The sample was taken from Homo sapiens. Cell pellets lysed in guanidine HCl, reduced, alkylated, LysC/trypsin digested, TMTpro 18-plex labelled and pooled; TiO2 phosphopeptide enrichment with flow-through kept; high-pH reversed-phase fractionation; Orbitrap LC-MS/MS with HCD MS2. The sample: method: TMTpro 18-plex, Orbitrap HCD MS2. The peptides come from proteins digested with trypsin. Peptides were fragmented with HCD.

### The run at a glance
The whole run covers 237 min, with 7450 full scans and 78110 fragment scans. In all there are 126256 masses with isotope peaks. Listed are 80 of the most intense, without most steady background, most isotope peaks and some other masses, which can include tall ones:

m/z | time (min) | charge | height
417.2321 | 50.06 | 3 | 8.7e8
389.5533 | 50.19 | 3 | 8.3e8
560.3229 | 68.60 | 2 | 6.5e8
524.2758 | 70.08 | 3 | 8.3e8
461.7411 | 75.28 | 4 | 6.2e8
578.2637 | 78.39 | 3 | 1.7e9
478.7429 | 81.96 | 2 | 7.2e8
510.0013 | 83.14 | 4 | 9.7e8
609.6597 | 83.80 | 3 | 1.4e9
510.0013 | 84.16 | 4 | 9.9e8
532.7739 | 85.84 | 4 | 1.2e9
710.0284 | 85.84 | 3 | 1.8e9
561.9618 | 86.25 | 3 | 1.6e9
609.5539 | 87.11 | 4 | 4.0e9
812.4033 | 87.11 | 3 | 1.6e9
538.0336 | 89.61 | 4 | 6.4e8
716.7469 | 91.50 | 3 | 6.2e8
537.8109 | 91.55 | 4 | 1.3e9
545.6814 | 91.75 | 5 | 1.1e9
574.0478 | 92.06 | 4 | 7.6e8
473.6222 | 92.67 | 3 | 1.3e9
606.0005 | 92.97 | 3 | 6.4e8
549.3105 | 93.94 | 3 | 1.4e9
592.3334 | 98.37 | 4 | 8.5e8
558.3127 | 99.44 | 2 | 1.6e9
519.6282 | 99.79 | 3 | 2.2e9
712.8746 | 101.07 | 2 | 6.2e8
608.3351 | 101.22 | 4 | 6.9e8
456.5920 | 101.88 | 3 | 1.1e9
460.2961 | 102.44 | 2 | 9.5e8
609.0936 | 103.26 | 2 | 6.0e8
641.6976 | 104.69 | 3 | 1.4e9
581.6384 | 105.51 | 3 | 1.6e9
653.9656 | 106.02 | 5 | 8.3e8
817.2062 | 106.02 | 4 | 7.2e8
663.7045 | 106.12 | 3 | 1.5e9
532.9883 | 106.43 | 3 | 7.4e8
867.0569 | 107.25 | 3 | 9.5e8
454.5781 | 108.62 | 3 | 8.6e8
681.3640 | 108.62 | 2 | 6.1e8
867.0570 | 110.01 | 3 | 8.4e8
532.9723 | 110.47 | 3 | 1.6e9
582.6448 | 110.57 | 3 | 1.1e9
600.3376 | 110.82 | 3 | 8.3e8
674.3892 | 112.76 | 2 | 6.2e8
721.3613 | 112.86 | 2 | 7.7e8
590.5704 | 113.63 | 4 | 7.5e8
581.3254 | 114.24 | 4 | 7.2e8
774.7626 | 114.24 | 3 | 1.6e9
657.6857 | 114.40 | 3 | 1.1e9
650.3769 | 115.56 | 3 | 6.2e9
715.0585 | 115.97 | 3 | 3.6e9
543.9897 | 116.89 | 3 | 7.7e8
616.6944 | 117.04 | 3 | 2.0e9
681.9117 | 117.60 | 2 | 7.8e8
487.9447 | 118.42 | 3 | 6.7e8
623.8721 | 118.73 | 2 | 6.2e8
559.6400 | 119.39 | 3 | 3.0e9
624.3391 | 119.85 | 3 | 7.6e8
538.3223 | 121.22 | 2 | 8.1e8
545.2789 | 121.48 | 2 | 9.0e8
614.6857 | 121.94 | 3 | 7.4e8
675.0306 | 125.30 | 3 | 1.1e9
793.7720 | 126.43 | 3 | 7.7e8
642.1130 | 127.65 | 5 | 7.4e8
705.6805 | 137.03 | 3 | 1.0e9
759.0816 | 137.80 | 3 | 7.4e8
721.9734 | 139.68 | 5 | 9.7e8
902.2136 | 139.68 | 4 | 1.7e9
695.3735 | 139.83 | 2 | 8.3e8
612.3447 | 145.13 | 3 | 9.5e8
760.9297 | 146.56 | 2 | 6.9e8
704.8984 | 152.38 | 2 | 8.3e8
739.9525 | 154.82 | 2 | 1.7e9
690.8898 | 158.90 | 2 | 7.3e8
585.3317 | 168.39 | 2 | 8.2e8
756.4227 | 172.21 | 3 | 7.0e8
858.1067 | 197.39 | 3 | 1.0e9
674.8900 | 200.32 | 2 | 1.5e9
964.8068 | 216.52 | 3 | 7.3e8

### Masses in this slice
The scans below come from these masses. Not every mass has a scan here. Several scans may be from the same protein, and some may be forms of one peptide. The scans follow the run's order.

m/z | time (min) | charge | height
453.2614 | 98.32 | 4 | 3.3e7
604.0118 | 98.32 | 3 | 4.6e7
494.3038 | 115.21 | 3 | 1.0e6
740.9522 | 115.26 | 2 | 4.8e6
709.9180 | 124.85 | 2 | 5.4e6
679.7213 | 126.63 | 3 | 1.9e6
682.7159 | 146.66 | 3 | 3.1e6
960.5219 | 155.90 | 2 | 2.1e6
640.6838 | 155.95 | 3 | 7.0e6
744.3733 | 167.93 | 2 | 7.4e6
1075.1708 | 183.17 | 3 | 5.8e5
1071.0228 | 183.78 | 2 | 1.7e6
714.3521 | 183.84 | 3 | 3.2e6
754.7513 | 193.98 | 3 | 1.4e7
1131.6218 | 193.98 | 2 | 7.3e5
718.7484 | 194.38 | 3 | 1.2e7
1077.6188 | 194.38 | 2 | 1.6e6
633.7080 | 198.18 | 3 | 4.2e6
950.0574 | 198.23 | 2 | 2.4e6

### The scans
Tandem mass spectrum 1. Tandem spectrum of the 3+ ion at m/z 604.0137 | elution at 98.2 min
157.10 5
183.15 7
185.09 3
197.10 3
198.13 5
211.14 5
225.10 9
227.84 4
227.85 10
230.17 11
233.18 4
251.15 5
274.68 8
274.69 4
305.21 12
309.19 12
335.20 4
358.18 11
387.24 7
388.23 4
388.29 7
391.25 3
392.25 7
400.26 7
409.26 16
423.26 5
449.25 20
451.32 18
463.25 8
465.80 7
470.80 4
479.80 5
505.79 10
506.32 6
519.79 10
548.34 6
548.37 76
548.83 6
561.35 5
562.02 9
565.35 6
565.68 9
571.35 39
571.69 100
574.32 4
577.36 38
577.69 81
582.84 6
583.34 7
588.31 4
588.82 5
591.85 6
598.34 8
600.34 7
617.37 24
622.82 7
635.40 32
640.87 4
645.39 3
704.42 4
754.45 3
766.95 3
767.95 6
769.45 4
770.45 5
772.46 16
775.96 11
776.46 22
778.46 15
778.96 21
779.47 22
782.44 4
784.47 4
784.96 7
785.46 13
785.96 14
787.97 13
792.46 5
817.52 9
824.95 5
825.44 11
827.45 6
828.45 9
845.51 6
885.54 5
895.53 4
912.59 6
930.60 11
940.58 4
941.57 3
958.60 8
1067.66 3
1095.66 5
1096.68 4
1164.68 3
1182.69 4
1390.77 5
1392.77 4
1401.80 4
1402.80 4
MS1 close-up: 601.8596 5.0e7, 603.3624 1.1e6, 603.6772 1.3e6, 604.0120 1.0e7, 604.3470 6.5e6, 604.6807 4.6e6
Interpretation: [TMTpro]-SRS[Phospho]PIIHSPK[TMTpro]
Confidence: 99%
Protein: Pre-mRNA cleavage complex 2 protein Pcf11 (PCF11, O94913)
Fragment assignments:
274.68 b2^2
274.69 y2^2
305.21 cleaved tag
309.19 b3-98^2
358.18 b3^2
392.25 b1
451.32 y1
463.25 b5^2
470.80 b6-98^2
519.79 b6^2
548.34 b2
548.37 y2
571.35 p-98^3
582.84 b8-98^2
583.34 b8-98^2 13C
588.31 b7^2
588.82 b7^2 13C
598.34 p-17^3
617.37 b3-98
622.82 b8-18^2
635.40 y3
754.45 y4-18
772.46 y4
885.54 y5
940.58 b6-98
1164.68 b8-98

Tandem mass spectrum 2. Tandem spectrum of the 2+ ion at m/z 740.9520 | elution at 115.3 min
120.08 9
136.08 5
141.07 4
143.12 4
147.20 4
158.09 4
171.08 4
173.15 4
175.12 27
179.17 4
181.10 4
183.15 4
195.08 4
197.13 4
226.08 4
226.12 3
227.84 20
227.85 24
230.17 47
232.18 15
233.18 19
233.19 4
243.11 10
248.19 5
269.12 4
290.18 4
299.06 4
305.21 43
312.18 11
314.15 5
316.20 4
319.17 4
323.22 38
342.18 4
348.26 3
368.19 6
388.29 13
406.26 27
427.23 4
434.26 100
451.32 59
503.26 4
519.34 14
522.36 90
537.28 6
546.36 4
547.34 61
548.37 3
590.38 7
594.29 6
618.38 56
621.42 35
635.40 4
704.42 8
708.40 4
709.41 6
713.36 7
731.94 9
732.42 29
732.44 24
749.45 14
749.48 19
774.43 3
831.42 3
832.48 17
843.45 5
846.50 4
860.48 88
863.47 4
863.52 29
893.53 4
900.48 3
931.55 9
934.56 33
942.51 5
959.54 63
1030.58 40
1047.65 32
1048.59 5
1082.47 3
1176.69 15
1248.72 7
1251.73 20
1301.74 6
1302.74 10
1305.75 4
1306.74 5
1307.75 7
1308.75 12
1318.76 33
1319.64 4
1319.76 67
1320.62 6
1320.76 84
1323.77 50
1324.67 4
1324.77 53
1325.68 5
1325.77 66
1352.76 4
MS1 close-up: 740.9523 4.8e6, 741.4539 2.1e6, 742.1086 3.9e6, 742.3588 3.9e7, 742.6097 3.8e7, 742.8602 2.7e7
Interpretation: [TMTpro]-ELANQVAK[TMTpro]
Confidence: 99%
Protein: ATP-dependent RNA helicase DDX50 (DDX50, Q9BQ39)
Fragment assignments:
243.11 int(NQ)
305.21 cleaved tag
314.15 int(ANQ)
342.18 int(NQV)
406.26 a1
427.23 int(LANQ)
434.26 b1
451.32 y1
519.34 a2
522.36 y2
547.34 b2
590.38 a3
618.38 b3
621.42 y3
704.42 a4
731.94 p-18^2
732.42 b4
732.44 p-17^2
749.48 y4
832.48 a5
843.45 b5-17
846.50 y5-17
860.48 b5
863.52 y5
931.55 a6
934.56 y6
942.51 b6-17
959.54 b6
1030.58 b7
1047.65 y7

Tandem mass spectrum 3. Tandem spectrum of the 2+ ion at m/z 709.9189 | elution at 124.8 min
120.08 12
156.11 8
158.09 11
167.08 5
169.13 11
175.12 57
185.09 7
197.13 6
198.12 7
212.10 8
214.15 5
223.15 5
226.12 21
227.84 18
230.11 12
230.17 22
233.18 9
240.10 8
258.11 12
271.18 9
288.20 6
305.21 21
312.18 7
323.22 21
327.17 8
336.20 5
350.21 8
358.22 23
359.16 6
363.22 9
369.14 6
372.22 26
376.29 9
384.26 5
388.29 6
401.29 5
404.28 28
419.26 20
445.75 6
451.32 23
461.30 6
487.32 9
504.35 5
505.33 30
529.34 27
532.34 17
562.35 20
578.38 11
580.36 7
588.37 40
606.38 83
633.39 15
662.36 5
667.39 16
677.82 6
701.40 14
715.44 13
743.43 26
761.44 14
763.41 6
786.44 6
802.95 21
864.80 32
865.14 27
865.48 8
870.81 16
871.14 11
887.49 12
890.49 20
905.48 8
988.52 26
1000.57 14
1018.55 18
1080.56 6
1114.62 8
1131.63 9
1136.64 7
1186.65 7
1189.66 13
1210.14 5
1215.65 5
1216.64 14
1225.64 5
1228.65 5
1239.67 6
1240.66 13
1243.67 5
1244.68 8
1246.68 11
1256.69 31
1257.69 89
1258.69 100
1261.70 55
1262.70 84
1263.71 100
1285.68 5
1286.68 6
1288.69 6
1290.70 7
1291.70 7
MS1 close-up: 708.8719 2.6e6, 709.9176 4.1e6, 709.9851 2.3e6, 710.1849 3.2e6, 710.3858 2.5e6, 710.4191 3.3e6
Interpretation: [TMTpro]-NLTQEQLIR
Confidence: 99%
Protein: Pre-mRNA cleavage complex 2 protein Pcf11 (PCF11, O94913)
Fragment assignments:
158.09 y1-17
175.12 y1
271.18 y2-17
288.20 y2
305.21 cleaved tag
384.26 y3-17
401.29 y3
419.26 b1
504.35 a2
529.34 y4
532.34 b2
633.39 b3
701.40 p-17^2
743.43 b4-18
761.44 b4
786.44 y6
887.49 y7
890.49 b5
1000.57 y8
1018.55 b6
1131.63 b7

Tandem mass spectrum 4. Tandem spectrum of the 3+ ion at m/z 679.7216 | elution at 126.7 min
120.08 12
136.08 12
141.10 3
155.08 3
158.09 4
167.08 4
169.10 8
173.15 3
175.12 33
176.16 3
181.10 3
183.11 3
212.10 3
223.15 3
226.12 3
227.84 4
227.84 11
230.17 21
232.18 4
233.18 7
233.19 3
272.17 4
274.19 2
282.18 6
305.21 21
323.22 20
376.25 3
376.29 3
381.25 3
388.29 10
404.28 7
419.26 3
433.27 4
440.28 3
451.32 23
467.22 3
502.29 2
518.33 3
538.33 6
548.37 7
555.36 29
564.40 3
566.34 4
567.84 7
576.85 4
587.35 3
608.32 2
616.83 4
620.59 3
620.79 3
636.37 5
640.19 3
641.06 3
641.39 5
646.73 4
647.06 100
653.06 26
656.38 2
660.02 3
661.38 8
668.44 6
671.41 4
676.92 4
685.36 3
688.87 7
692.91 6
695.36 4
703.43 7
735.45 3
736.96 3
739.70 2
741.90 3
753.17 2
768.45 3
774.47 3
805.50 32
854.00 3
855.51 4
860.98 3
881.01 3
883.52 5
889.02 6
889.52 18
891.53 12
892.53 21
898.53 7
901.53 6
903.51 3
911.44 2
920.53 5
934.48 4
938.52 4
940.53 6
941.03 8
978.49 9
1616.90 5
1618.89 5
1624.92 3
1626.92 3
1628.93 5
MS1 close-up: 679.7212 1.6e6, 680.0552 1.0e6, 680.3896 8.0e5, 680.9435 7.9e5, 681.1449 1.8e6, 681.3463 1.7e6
Interpretation: [TMTpro]-VNS[Phospho]K[TMTpro]DHIPALVR
Confidence: 99%
Protein: Protein phosphatase 1D (PPM1D, O15297)
Fragment assignments:
158.09 y1-17
175.12 y1
274.19 y2
282.18 int(IPA)
305.21 cleaved tag
376.29 a1
381.25 int(PALV)
404.28 b1
518.33 b2
538.33 y5-17
555.36 y5
567.84 b5-98^2
587.35 b3-98
608.32 b5-17^2
616.83 b5^2
636.37 b6-98^2
647.06 p-98^3
668.44 y6
676.92 y9^2
685.36 b6^2
692.91 b7-98^2
741.90 b7^2
768.45 y11-98^2
805.50 y7
903.51 y8-17
920.53 y8

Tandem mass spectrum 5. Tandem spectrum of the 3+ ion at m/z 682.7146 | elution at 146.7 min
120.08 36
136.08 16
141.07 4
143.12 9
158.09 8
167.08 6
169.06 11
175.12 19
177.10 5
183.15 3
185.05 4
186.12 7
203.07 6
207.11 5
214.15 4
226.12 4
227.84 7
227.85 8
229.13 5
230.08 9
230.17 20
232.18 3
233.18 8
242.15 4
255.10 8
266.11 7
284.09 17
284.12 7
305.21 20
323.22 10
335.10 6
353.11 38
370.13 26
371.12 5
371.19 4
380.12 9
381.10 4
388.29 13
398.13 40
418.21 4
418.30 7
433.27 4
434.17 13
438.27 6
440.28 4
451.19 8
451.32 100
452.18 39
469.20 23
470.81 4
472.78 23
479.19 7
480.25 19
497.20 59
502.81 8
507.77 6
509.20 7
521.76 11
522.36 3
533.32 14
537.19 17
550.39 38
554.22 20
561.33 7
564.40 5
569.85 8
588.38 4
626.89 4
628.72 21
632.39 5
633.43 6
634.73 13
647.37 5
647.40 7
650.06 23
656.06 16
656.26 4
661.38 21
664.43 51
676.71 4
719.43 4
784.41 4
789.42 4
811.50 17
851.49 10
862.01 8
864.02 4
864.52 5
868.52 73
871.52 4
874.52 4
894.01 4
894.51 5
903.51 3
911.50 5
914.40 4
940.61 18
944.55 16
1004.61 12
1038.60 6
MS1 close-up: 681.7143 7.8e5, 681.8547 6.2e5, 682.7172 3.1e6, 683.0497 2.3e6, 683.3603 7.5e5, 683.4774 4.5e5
Interpretation: [TMTpro]-LDVSRS[Phospho]PPLM[Oxidation]VK[TMTpro]
Confidence: 98%
Protein: Rho GTPase-activating protein 24 (ARHGAP24, Q8N264)
Fragment assignments:
305.21 cleaved tag
418.30 b1
438.27 b5^2
451.32 y1
470.81 y6-64^2
472.78 b6-98^2
502.81 y6^2
521.76 b6^2
533.32 b2
550.39 y2
632.39 b3
633.43 y3-64
650.06 p-98^3
661.38 p-64^3
676.71 p-18^3
719.43 b4
940.61 y6-64
944.55 b6-98
1004.61 y6

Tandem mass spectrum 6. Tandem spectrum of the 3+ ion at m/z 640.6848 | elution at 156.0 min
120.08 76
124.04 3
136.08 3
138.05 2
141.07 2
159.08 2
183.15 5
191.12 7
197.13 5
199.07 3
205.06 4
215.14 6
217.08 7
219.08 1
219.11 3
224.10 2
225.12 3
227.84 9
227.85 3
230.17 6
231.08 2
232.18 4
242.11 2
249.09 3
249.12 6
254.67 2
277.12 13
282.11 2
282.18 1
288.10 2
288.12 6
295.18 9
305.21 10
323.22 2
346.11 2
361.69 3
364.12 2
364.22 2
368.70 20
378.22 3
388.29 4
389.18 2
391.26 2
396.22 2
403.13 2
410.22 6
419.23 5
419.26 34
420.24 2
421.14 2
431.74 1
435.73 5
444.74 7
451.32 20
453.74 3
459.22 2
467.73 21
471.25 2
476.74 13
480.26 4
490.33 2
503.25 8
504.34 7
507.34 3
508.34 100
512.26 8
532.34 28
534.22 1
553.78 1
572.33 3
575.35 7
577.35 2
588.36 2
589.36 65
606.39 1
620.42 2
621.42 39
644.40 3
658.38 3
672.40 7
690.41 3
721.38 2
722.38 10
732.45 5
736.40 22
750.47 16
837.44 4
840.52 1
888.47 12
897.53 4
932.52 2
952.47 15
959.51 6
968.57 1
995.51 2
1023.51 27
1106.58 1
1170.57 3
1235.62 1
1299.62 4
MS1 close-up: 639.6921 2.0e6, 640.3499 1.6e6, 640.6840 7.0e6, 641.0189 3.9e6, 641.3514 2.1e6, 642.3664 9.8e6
Interpretation: [TMTpro]-NLGM[Oxidation]TDAFELGK[TMTpro]
Confidence: 99%
Protein: Serpin B6 (SERPINB6, P35237)
Fragment assignments:
120.08 imm F
191.12 int(AF-28)
199.07 int(TD-18)
205.06 int(GM[Oxidation])
217.08 int(TD)
219.11 int(AF)
231.08 int(M[Oxidation]T-18)
249.09 int(M[Oxidation]T)
249.12 int(FE-28)
254.67 y2^2
277.12 int(FE)
288.12 int(TDA)
305.21 cleaved tag
346.11 int(M[Oxidation]TD-18)
364.12 int(M[Oxidation]TD)
391.26 a1
419.26 b1
421.14 int(GM[Oxidation]TD)
451.32 y1
490.33 y2-18
504.34 a2
508.34 y2
532.34 b2
572.33 b3-17
589.36 b3
621.42 y3
672.40 b4-64
732.45 y4-18
736.40 b4
750.47 y4
837.44 b5
888.47 b6-64
897.53 y5
952.47 b6
959.51 b7-64
968.57 y6
995.51 a7
1023.51 b7
1106.58 b8-64
1170.57 b8
1235.62 b9-64
1299.62 b9

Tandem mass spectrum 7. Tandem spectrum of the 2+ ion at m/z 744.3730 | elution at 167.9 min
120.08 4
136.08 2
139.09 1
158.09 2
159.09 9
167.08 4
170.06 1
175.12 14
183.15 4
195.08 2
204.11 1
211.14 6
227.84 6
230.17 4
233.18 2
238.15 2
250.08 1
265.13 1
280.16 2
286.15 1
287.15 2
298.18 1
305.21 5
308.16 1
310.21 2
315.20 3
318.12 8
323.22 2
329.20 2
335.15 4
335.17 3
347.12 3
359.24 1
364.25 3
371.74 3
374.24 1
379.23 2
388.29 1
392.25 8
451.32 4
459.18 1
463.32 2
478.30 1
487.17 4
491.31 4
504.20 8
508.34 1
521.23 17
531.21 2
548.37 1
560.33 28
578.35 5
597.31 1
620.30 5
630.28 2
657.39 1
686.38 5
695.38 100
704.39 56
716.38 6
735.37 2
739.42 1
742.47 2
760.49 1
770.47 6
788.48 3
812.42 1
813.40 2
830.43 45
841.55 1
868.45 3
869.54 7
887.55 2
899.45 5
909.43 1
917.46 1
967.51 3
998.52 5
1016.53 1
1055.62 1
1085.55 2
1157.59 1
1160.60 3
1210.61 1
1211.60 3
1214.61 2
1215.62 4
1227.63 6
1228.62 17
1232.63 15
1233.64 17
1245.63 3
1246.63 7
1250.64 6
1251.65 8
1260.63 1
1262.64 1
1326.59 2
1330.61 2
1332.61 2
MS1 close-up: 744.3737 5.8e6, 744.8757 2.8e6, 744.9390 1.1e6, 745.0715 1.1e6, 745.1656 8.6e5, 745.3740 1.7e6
Interpretation: [TMTpro]-SVS[Phospho]PLVWC[Carbamidomethyl]R
Confidence: 99%
Protein: SLAIN motif-containing protein 2 (SLAIN2, Q9P270)
Fragment assignments:
158.09 y1-17
159.09 imm W
175.12 y1
183.15 int(PL-28)
211.14 int(PL)
286.15 int(VW)
305.21 cleaved tag
310.21 int(PLV)
318.12 y2-17
335.15 y2
347.12 int(WC[Carbamidomethyl])
364.25 a1
392.25 b1
463.32 a2
491.31 b2
504.20 y3-17
521.23 y3
560.33 b3-98
620.30 y4
657.39 b4-98
695.38 p-98^2
735.37 p-18^2
770.47 b5-98
813.40 y6-17
830.43 y6
868.45 b5
869.54 b6-98
899.45 y7-98
967.51 b6
998.52 y8-98
1055.62 b7-98

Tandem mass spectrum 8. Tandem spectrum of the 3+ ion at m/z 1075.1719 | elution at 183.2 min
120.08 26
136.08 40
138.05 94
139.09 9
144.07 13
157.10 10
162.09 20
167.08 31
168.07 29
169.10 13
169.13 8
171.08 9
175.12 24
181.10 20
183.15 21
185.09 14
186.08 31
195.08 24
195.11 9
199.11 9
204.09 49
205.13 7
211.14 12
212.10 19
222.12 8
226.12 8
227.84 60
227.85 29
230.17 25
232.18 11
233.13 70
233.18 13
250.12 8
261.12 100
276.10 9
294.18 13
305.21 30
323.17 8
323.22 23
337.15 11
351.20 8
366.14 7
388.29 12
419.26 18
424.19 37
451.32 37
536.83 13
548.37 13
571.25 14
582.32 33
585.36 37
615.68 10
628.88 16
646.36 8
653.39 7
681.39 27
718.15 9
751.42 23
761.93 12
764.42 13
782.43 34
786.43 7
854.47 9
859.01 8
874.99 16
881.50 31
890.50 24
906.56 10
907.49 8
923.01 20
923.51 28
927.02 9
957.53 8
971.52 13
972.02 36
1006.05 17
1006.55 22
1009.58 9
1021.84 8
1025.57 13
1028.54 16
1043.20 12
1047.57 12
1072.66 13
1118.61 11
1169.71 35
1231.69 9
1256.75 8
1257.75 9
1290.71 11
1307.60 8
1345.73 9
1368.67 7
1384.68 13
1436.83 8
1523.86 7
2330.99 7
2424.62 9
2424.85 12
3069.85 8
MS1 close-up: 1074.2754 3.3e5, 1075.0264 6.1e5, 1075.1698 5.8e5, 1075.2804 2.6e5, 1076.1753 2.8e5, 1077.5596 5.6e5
Interpretation: none found

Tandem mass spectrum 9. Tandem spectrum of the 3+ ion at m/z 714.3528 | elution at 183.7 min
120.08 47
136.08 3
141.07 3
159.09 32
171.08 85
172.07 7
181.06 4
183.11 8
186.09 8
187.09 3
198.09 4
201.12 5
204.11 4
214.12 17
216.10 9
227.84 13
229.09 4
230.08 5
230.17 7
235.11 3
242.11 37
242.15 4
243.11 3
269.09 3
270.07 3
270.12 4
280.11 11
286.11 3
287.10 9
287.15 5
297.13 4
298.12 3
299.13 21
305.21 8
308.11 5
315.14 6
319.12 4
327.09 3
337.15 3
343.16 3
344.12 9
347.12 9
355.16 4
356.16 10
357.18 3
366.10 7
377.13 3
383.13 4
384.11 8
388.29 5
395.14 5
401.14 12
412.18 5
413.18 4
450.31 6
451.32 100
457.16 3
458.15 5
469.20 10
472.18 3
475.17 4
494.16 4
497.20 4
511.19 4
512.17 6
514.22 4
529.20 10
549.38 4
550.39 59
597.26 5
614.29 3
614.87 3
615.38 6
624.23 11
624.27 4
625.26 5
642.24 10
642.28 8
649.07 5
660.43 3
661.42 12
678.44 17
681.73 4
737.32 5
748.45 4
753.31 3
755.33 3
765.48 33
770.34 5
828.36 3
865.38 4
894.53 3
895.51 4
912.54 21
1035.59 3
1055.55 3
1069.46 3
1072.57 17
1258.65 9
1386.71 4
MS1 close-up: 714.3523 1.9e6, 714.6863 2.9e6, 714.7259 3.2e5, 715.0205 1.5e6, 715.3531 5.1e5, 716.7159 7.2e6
Interpretation: [Acetyl]-AGAGGGNDIQWC[Carbamidomethyl]FSQVK[TMTpro]
Confidence: 99%
Protein: Serine/threonine-protein phosphatase 2A 55 kDa regulatory subunit B alpha isoform (PPP2R2A, P63151)
Fragment assignments:
120.08 imm F
159.09 imm W
171.08 b2
172.07 int(GN)
186.09 int(GAG)
198.09 int(SQ-18)
214.12 a3
216.10 int(SQ)
229.09 int(GGN)
230.08 int(ND)
235.11 int(FS)
242.11 b3
242.15 int(IQ)
243.11 int(GAGG)
280.11 int(C[Carbamidomethyl]F-28)
286.11 int(GGGN)
287.10 int(GND)
287.15 int(QW-28)
299.13 b4
305.21 cleaved tag
308.11 int(C[Carbamidomethyl]F)
315.14 int(QW)
319.12 int(WC[Carbamidomethyl]-28)
343.16 int(NDI)
344.12 int(GGND)
347.12 int(WC[Carbamidomethyl])
356.16 b5
357.18 int(DIQ)
377.13 int(C[Carbamidomethyl]FS-18)
395.14 int(C[Carbamidomethyl]FS)
413.18 b6
451.32 y1
475.17 int(QWC[Carbamidomethyl])
550.39 y2
624.23 b8-18
642.24 b8
660.43 y3-18
661.42 y3-17
678.44 y3
737.32 b9-18
748.45 y4-17
755.33 b9
765.48 y4
865.38 b10-18
894.53 y5-18
895.51 y5-17
912.54 y5
1055.55 y6-17
1069.46 b11
1072.57 y6
1258.65 y7
1386.71 y8

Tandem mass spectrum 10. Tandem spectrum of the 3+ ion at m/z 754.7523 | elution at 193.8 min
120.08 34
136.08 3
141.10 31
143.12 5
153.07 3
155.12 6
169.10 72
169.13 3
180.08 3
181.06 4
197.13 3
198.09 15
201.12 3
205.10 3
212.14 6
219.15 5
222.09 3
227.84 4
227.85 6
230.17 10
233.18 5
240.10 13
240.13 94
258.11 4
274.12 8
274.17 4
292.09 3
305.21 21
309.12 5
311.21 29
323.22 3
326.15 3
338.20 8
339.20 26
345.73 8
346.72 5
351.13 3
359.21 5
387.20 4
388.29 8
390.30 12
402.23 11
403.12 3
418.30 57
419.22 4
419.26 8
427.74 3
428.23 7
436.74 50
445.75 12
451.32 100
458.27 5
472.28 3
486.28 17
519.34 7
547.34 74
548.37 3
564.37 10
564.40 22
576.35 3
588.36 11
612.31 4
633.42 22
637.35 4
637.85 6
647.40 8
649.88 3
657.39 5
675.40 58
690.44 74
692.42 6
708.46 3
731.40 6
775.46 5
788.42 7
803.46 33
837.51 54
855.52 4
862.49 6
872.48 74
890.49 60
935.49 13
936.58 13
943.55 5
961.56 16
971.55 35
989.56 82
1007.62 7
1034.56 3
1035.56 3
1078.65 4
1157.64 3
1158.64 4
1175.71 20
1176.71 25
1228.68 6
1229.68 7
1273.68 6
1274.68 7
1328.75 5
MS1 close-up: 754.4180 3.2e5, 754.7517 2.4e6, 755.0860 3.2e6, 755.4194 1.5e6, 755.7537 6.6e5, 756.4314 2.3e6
Interpretation: [TMTpro]-LEQQSVPAAVFGS[Phospho]LK[TMTpro]
Confidence: 99%
Protein: Pre-mRNA-splicing factor SYF1 (XAB2, Q9HCS7)
Fragment assignments:
120.08 imm F
141.10 int(PA-28)
169.10 int(PA)
169.13 int(VP-28)
197.13 int(VP)
205.10 int(FG)
240.10 int(EQ-18)
240.13 int(PAA)
258.11 int(EQ)
305.21 cleaved tag
339.20 int(VPAA)
345.73 y4-98^2
390.30 a1
418.30 b1
419.26 y5-98^2
451.32 y1
519.34 a2
547.34 b2
564.40 y2
588.36 y9-98^2
633.42 y3-98
637.35 y9^2
637.85 y9^2 13C
647.40 a3
657.39 b3-18
675.40 b3
690.44 y4-98
731.40 y3
775.46 a4
788.42 y4
803.46 b4
837.51 y5-98
862.49 a5
872.48 b5-18
890.49 b5
935.49 y5
936.58 y6-98
961.56 a6
971.55 b6-18
989.56 b6
1007.62 y7-98
1034.56 y6
1035.56 y6 13C
1078.65 y8-98
1157.64 b8
1158.64 b8 13C
1175.71 y9-98
1176.71 y9-98 13C
1228.68 b9
1229.68 b9 13C
1273.68 y9
1274.68 y9 13C

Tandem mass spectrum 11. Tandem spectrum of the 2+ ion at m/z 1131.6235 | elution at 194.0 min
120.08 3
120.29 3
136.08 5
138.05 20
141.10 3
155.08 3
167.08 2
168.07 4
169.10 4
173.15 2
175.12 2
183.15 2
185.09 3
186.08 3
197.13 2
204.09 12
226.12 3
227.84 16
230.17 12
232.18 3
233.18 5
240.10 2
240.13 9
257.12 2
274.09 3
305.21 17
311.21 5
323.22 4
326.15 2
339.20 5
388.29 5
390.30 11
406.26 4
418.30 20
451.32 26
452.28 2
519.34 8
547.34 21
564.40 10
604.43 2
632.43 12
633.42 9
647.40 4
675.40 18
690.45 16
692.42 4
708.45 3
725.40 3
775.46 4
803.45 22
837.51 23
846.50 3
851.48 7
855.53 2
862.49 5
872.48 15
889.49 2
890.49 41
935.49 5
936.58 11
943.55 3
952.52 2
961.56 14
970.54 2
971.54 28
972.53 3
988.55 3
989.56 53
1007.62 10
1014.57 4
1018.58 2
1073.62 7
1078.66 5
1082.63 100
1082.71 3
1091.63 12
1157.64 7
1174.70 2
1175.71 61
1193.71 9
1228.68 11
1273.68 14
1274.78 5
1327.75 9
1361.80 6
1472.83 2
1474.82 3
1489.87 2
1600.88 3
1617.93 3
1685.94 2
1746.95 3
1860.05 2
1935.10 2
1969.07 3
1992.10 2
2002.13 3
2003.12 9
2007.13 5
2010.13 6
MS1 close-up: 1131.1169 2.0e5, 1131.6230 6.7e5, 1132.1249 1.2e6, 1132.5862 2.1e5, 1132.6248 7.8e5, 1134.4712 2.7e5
Same neutral mass as scan 10, in a different charge state and at about the same time. The peaks in common include scan 10's b5, b6, b8, b9, y1, y2, y5 and y9.
Interpretation: [TMTpro]-LEQQSVPAAVFGS[Phospho]LK[TMTpro]
Confidence: 99%
Protein: Pre-mRNA-splicing factor SYF1 (XAB2, Q9HCS7)
Fragment assignments:
120.08 imm F
141.10 int(PA-28)
169.10 int(PA)
197.13 int(VP)
240.13 int(PAA)
257.12 int(QQ)
305.21 cleaved tag
339.20 int(VPAA)
390.30 a1
418.30 b1
451.32 y1
519.34 a2
547.34 b2
564.40 y2
633.42 y3-98
647.40 a3
675.40 b3
690.45 y4-98
775.46 a4
803.45 b4
837.51 y5-98
862.49 a5
872.48 b5-18
890.49 b5
935.49 y5
936.58 y6-98
961.56 a6
971.54 b6-18
972.53 b6-17
989.56 b6
1007.62 y7-98
1078.66 y8-98
1082.63 p-98^2
1157.64 b8
1175.71 y9-98
1228.68 b9
1273.68 y9
1274.78 y10-98
1327.75 b10
1361.80 y11-98
1474.82 b11
1489.87 y12-98
1617.93 y13-98

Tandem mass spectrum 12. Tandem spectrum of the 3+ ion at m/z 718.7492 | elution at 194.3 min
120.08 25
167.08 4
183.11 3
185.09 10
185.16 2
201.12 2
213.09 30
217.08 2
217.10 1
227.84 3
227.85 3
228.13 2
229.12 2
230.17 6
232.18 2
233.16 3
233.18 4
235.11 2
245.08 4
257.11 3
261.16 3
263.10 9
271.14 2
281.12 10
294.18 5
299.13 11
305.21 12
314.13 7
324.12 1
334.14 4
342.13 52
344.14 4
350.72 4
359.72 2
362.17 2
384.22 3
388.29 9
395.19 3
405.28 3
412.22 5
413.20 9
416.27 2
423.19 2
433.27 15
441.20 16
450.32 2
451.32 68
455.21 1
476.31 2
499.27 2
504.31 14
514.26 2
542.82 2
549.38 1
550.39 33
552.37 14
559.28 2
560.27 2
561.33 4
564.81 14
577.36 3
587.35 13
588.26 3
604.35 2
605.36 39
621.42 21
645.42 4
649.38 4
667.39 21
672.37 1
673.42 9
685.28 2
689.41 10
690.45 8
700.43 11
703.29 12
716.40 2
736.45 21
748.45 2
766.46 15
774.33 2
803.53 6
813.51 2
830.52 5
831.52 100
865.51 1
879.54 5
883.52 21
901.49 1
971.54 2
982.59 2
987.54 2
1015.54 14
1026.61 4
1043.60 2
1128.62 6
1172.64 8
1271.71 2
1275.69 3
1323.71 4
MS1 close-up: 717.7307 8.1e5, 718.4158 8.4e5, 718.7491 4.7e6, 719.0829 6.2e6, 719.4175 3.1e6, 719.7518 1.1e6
Interpretation: [TMTpro]-QATLIPDEVFDAVK[TMTpro]
Confidence: 99%
Protein: Leucine-rich repeat-containing protein 40 (LRRC40, Q9H9A6)
Fragment assignments:
120.08 imm F
185.09 int(PD-28)
201.12 int(EV-28)
213.09 int(PD)
217.08 int(DE-28)
229.12 int(EV)
235.11 int(FD-28)
245.08 int(DE)
263.10 int(FD)
305.21 cleaved tag
324.12 int(PDE-18)
334.14 int(FDA)
342.13 int(PDE)
344.14 int(DEV)
359.72 y4-18^2
362.17 int(VFD)
405.28 a1
433.27 b1
441.20 int(PDEV)
451.32 y1
455.21 int(IPDE)
476.31 a2
504.31 b2
550.39 y2
577.36 a3
587.35 b3-18
588.26 int(PDEVF)
605.36 b3
621.42 y3
700.43 b4-18
703.29 int(PDEVFD)
736.45 y4
803.53 a5
813.51 b5-18
831.52 b5
865.51 y5-18
883.52 y5
982.59 y6
1043.60 b7
1172.64 b8
1271.71 b9
1323.71 y9

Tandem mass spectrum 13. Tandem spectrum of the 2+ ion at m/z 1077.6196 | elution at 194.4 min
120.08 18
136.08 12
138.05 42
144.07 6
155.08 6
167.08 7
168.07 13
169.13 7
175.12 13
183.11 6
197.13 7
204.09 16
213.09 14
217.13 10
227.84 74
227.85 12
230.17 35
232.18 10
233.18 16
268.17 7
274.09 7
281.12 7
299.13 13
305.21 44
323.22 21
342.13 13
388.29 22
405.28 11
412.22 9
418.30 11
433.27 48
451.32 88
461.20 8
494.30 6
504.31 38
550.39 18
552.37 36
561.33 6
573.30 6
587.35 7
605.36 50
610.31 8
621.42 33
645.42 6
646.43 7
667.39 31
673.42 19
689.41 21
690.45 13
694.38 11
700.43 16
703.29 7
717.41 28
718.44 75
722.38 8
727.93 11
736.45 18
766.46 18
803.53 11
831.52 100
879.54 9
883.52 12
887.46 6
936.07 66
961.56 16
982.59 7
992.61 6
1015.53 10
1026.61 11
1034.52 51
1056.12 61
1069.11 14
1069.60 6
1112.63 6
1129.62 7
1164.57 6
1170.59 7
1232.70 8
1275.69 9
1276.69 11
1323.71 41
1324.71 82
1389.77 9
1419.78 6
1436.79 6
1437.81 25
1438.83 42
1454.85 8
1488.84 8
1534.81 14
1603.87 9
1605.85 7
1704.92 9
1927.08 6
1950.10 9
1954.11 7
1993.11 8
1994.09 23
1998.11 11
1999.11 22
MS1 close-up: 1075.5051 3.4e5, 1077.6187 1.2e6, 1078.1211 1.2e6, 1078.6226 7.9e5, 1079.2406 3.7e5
The same neutral mass as scan 12, at another charge and at about the same time. The peaks in common include scan 12's b5, y1, y2, y3, y4, y5, y6 and y9.
Interpretation: [TMTpro]-QATLIPDEVFDAVK[TMTpro]
Confidence: 99%
Protein: Leucine-rich repeat-containing protein 40 (LRRC40, Q9H9A6)
Fragment assignments:
120.08 imm F
305.21 cleaved tag
342.13 int(PDE)
405.28 a1
433.27 b1
451.32 y1
504.31 b2
550.39 y2
587.35 b3-18
605.36 b3
621.42 y3
690.45 a4
700.43 b4-18
703.29 int(PDEVFD)
718.44 b4
736.45 y4
803.53 a5
831.52 b5
883.52 y5
982.59 y6
1323.71 y9
1436.79 y10
1704.92 y13-17

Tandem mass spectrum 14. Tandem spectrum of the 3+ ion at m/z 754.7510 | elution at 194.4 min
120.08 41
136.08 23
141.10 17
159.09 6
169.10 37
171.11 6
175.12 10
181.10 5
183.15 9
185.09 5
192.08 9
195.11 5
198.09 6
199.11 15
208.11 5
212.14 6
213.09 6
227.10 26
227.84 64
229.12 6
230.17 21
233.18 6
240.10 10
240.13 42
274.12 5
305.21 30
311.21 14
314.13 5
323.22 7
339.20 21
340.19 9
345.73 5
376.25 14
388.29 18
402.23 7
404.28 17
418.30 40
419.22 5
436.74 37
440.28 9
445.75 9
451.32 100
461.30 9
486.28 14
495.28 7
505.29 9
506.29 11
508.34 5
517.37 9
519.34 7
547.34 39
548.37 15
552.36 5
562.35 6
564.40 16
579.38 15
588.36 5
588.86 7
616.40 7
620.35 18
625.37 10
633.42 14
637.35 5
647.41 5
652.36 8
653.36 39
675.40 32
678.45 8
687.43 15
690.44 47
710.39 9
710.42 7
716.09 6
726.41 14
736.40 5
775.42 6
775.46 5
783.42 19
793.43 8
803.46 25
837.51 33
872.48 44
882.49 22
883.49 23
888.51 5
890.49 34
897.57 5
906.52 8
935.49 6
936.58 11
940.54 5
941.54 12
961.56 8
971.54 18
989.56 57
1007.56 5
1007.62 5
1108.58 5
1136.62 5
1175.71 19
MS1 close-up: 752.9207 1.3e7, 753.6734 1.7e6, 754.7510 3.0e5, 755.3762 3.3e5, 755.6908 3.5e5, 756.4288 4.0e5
Same neutral mass as scan 11, in a different charge state and at about the same time. The peaks in common include scan 11's b2, b3, b4, b5, b6, y1, y2 and y5.
Interpretation: [TMTpro]-LEQQSVPAAVFGS[Phospho]LK[TMTpro]
Confidence: 99%
Protein: Pre-mRNA-splicing factor SYF1 (XAB2, Q9HCS7)
Fragment assignments:
120.08 imm F
240.13 int(PAA)
305.21 cleaved tag
339.20 int(VPAA)
345.73 y4-98^2
418.30 b1
451.32 y1
519.34 a2
547.34 b2
564.40 y2
588.36 y9-98^2
588.86 y9-98^2 13C
633.42 y3-98
637.35 y9^2
647.41 a3
675.40 b3
690.44 y4-98
775.46 a4
803.46 b4
837.51 y5-98
872.48 b5-18
890.49 b5
935.49 y5
936.58 y6-98
961.56 a6
971.54 b6-18
989.56 b6
1007.62 y7-98
1175.71 y9-98

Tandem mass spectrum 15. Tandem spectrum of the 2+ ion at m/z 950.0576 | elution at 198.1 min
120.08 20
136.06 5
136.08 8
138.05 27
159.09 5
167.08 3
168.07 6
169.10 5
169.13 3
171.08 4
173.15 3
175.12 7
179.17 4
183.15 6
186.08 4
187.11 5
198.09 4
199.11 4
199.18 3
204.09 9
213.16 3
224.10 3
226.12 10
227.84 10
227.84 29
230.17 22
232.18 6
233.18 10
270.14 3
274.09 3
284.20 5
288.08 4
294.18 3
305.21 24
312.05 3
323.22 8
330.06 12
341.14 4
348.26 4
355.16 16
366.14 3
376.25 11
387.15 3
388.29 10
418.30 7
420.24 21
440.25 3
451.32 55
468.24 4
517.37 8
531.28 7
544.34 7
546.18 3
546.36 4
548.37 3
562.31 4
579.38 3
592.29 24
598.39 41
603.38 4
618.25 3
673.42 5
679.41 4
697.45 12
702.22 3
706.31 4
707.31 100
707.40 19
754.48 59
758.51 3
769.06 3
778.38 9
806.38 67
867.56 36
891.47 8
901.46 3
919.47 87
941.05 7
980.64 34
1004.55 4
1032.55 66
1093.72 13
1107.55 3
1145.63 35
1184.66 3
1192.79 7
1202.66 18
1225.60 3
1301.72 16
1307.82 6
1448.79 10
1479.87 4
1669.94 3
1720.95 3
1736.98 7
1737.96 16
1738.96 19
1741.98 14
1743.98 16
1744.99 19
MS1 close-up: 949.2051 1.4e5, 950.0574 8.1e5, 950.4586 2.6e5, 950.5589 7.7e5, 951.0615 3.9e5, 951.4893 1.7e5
Interpretation: [TMTpro]-DGDDVIIIGVFK[TMTpro]
Confidence: 99%
Protein: Protein disulfide-isomerase A4 (PDIA4, P13667)
Fragment assignments:
120.08 imm F
213.16 int(VI)
284.20 int(IIG)
288.08 int(GDD)
305.21 cleaved tag
387.15 int(GDDV)
420.24 b1
451.32 y1
592.29 b3
598.39 y2
697.45 y3
707.31 b4
754.48 y4
778.38 a5
806.38 b5
867.56 y5
891.47 a6
901.46 b6-18
919.47 b6
941.05 p-18^2
980.64 y6
1004.55 a7
1032.55 b7
1093.72 y7
1145.63 b8
1192.79 y8
1202.66 b9
1301.72 b10
1307.82 y9
1448.79 b11
1479.87 y11

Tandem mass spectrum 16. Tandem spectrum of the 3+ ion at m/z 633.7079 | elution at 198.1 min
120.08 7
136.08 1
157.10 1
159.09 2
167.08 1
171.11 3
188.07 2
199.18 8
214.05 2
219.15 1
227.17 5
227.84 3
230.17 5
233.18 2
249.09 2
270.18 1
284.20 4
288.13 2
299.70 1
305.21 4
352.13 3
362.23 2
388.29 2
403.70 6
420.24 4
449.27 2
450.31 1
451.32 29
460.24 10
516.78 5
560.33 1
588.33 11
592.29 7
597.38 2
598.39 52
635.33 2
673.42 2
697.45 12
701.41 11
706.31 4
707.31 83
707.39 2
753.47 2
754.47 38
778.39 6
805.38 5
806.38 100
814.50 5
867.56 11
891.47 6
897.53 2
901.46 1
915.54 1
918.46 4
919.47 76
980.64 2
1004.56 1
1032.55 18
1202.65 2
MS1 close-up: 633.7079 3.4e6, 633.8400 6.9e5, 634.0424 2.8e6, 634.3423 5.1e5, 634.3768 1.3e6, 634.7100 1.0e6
The same neutral mass as scan 15, at another charge and at about the same time. Recurring here: that scan's b7, b9, y1, y2, y3, y4, y5 and y6.
Interpretation: [TMTpro]-DGDDVIIIGVFK[TMTpro]
Confidence: 99%
Protein: Protein disulfide-isomerase A4 (PDIA4, P13667)
Fragment assignments:
120.08 imm F
157.10 int(GV)
171.11 int(IG)
199.18 int(II-28)
227.17 int(II)
270.18 int(IGV)
284.20 int(IIG)
299.70 y2^2
305.21 cleaved tag
420.24 b1
449.27 a2
451.32 y1
592.29 b3
598.39 y2
697.45 y3
707.31 b4
754.47 y4
778.39 a5
806.38 b5
867.56 y5
891.47 a6
901.46 b6-18
919.47 b6
980.64 y6
1004.56 a7
1032.55 b7
1202.65 b9

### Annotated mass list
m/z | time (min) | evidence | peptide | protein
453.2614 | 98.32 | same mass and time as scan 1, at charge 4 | [TMTpro]-SRS[Phospho]PIIHSPK[TMTpro] | PCF11
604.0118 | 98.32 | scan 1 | [TMTpro]-SRS[Phospho]PIIHSPK[TMTpro] | PCF11
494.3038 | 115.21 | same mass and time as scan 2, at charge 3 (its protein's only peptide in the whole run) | [TMTpro]-ELANQVAK[TMTpro] | DDX50 (rests on one peptide)
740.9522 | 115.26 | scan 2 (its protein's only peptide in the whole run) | [TMTpro]-ELANQVAK[TMTpro] | DDX50 (rests on one peptide)
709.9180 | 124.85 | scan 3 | [TMTpro]-NLTQEQLIR | PCF11
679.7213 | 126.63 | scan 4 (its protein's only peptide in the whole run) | [TMTpro]-VNS[Phospho]K[TMTpro]DHIPALVR | PPM1D (rests on one peptide)
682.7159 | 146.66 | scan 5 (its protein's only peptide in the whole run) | [TMTpro]-LDVSRS[Phospho]PPLM[Oxidation]VK[TMTpro] | ARHGAP24 (rests on one peptide)
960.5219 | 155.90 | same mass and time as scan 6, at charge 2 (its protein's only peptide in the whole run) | [TMTpro]-NLGM[Oxidation]TDAFELGK[TMTpro] | SERPINB6 (rests on one peptide)
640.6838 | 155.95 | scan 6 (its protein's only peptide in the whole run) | [TMTpro]-NLGM[Oxidation]TDAFELGK[TMTpro] | SERPINB6 (rests on one peptide)
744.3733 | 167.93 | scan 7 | [TMTpro]-SVS[Phospho]PLVWC[Carbamidomethyl]R | SLAIN2
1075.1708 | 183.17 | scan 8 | not assigned | -
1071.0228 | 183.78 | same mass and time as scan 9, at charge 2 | [Acetyl]-AGAGGGNDIQWC[Carbamidomethyl]FSQVK[TMTpro] | PPP2R2A
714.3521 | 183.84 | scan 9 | [Acetyl]-AGAGGGNDIQWC[Carbamidomethyl]FSQVK[TMTpro] | PPP2R2A
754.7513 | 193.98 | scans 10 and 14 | [TMTpro]-LEQQSVPAAVFGS[Phospho]LK[TMTpro] | XAB2
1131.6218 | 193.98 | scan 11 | [TMTpro]-LEQQSVPAAVFGS[Phospho]LK[TMTpro] | XAB2
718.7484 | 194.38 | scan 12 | [TMTpro]-QATLIPDEVFDAVK[TMTpro] | LRRC40
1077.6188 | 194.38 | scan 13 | [TMTpro]-QATLIPDEVFDAVK[TMTpro] | LRRC40
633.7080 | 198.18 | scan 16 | [TMTpro]-DGDDVIIIGVFK[TMTpro] | PDIA4
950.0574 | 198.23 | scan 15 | [TMTpro]-DGDDVIIIGVFK[TMTpro] | PDIA4

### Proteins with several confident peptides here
- Scans 1 and 3: 2 peptides of Pre-mRNA cleavage complex 2 protein Pcf11 (PCF11, O94913). These scans cover residues 197-205 and 487-496 of its 1555 residues.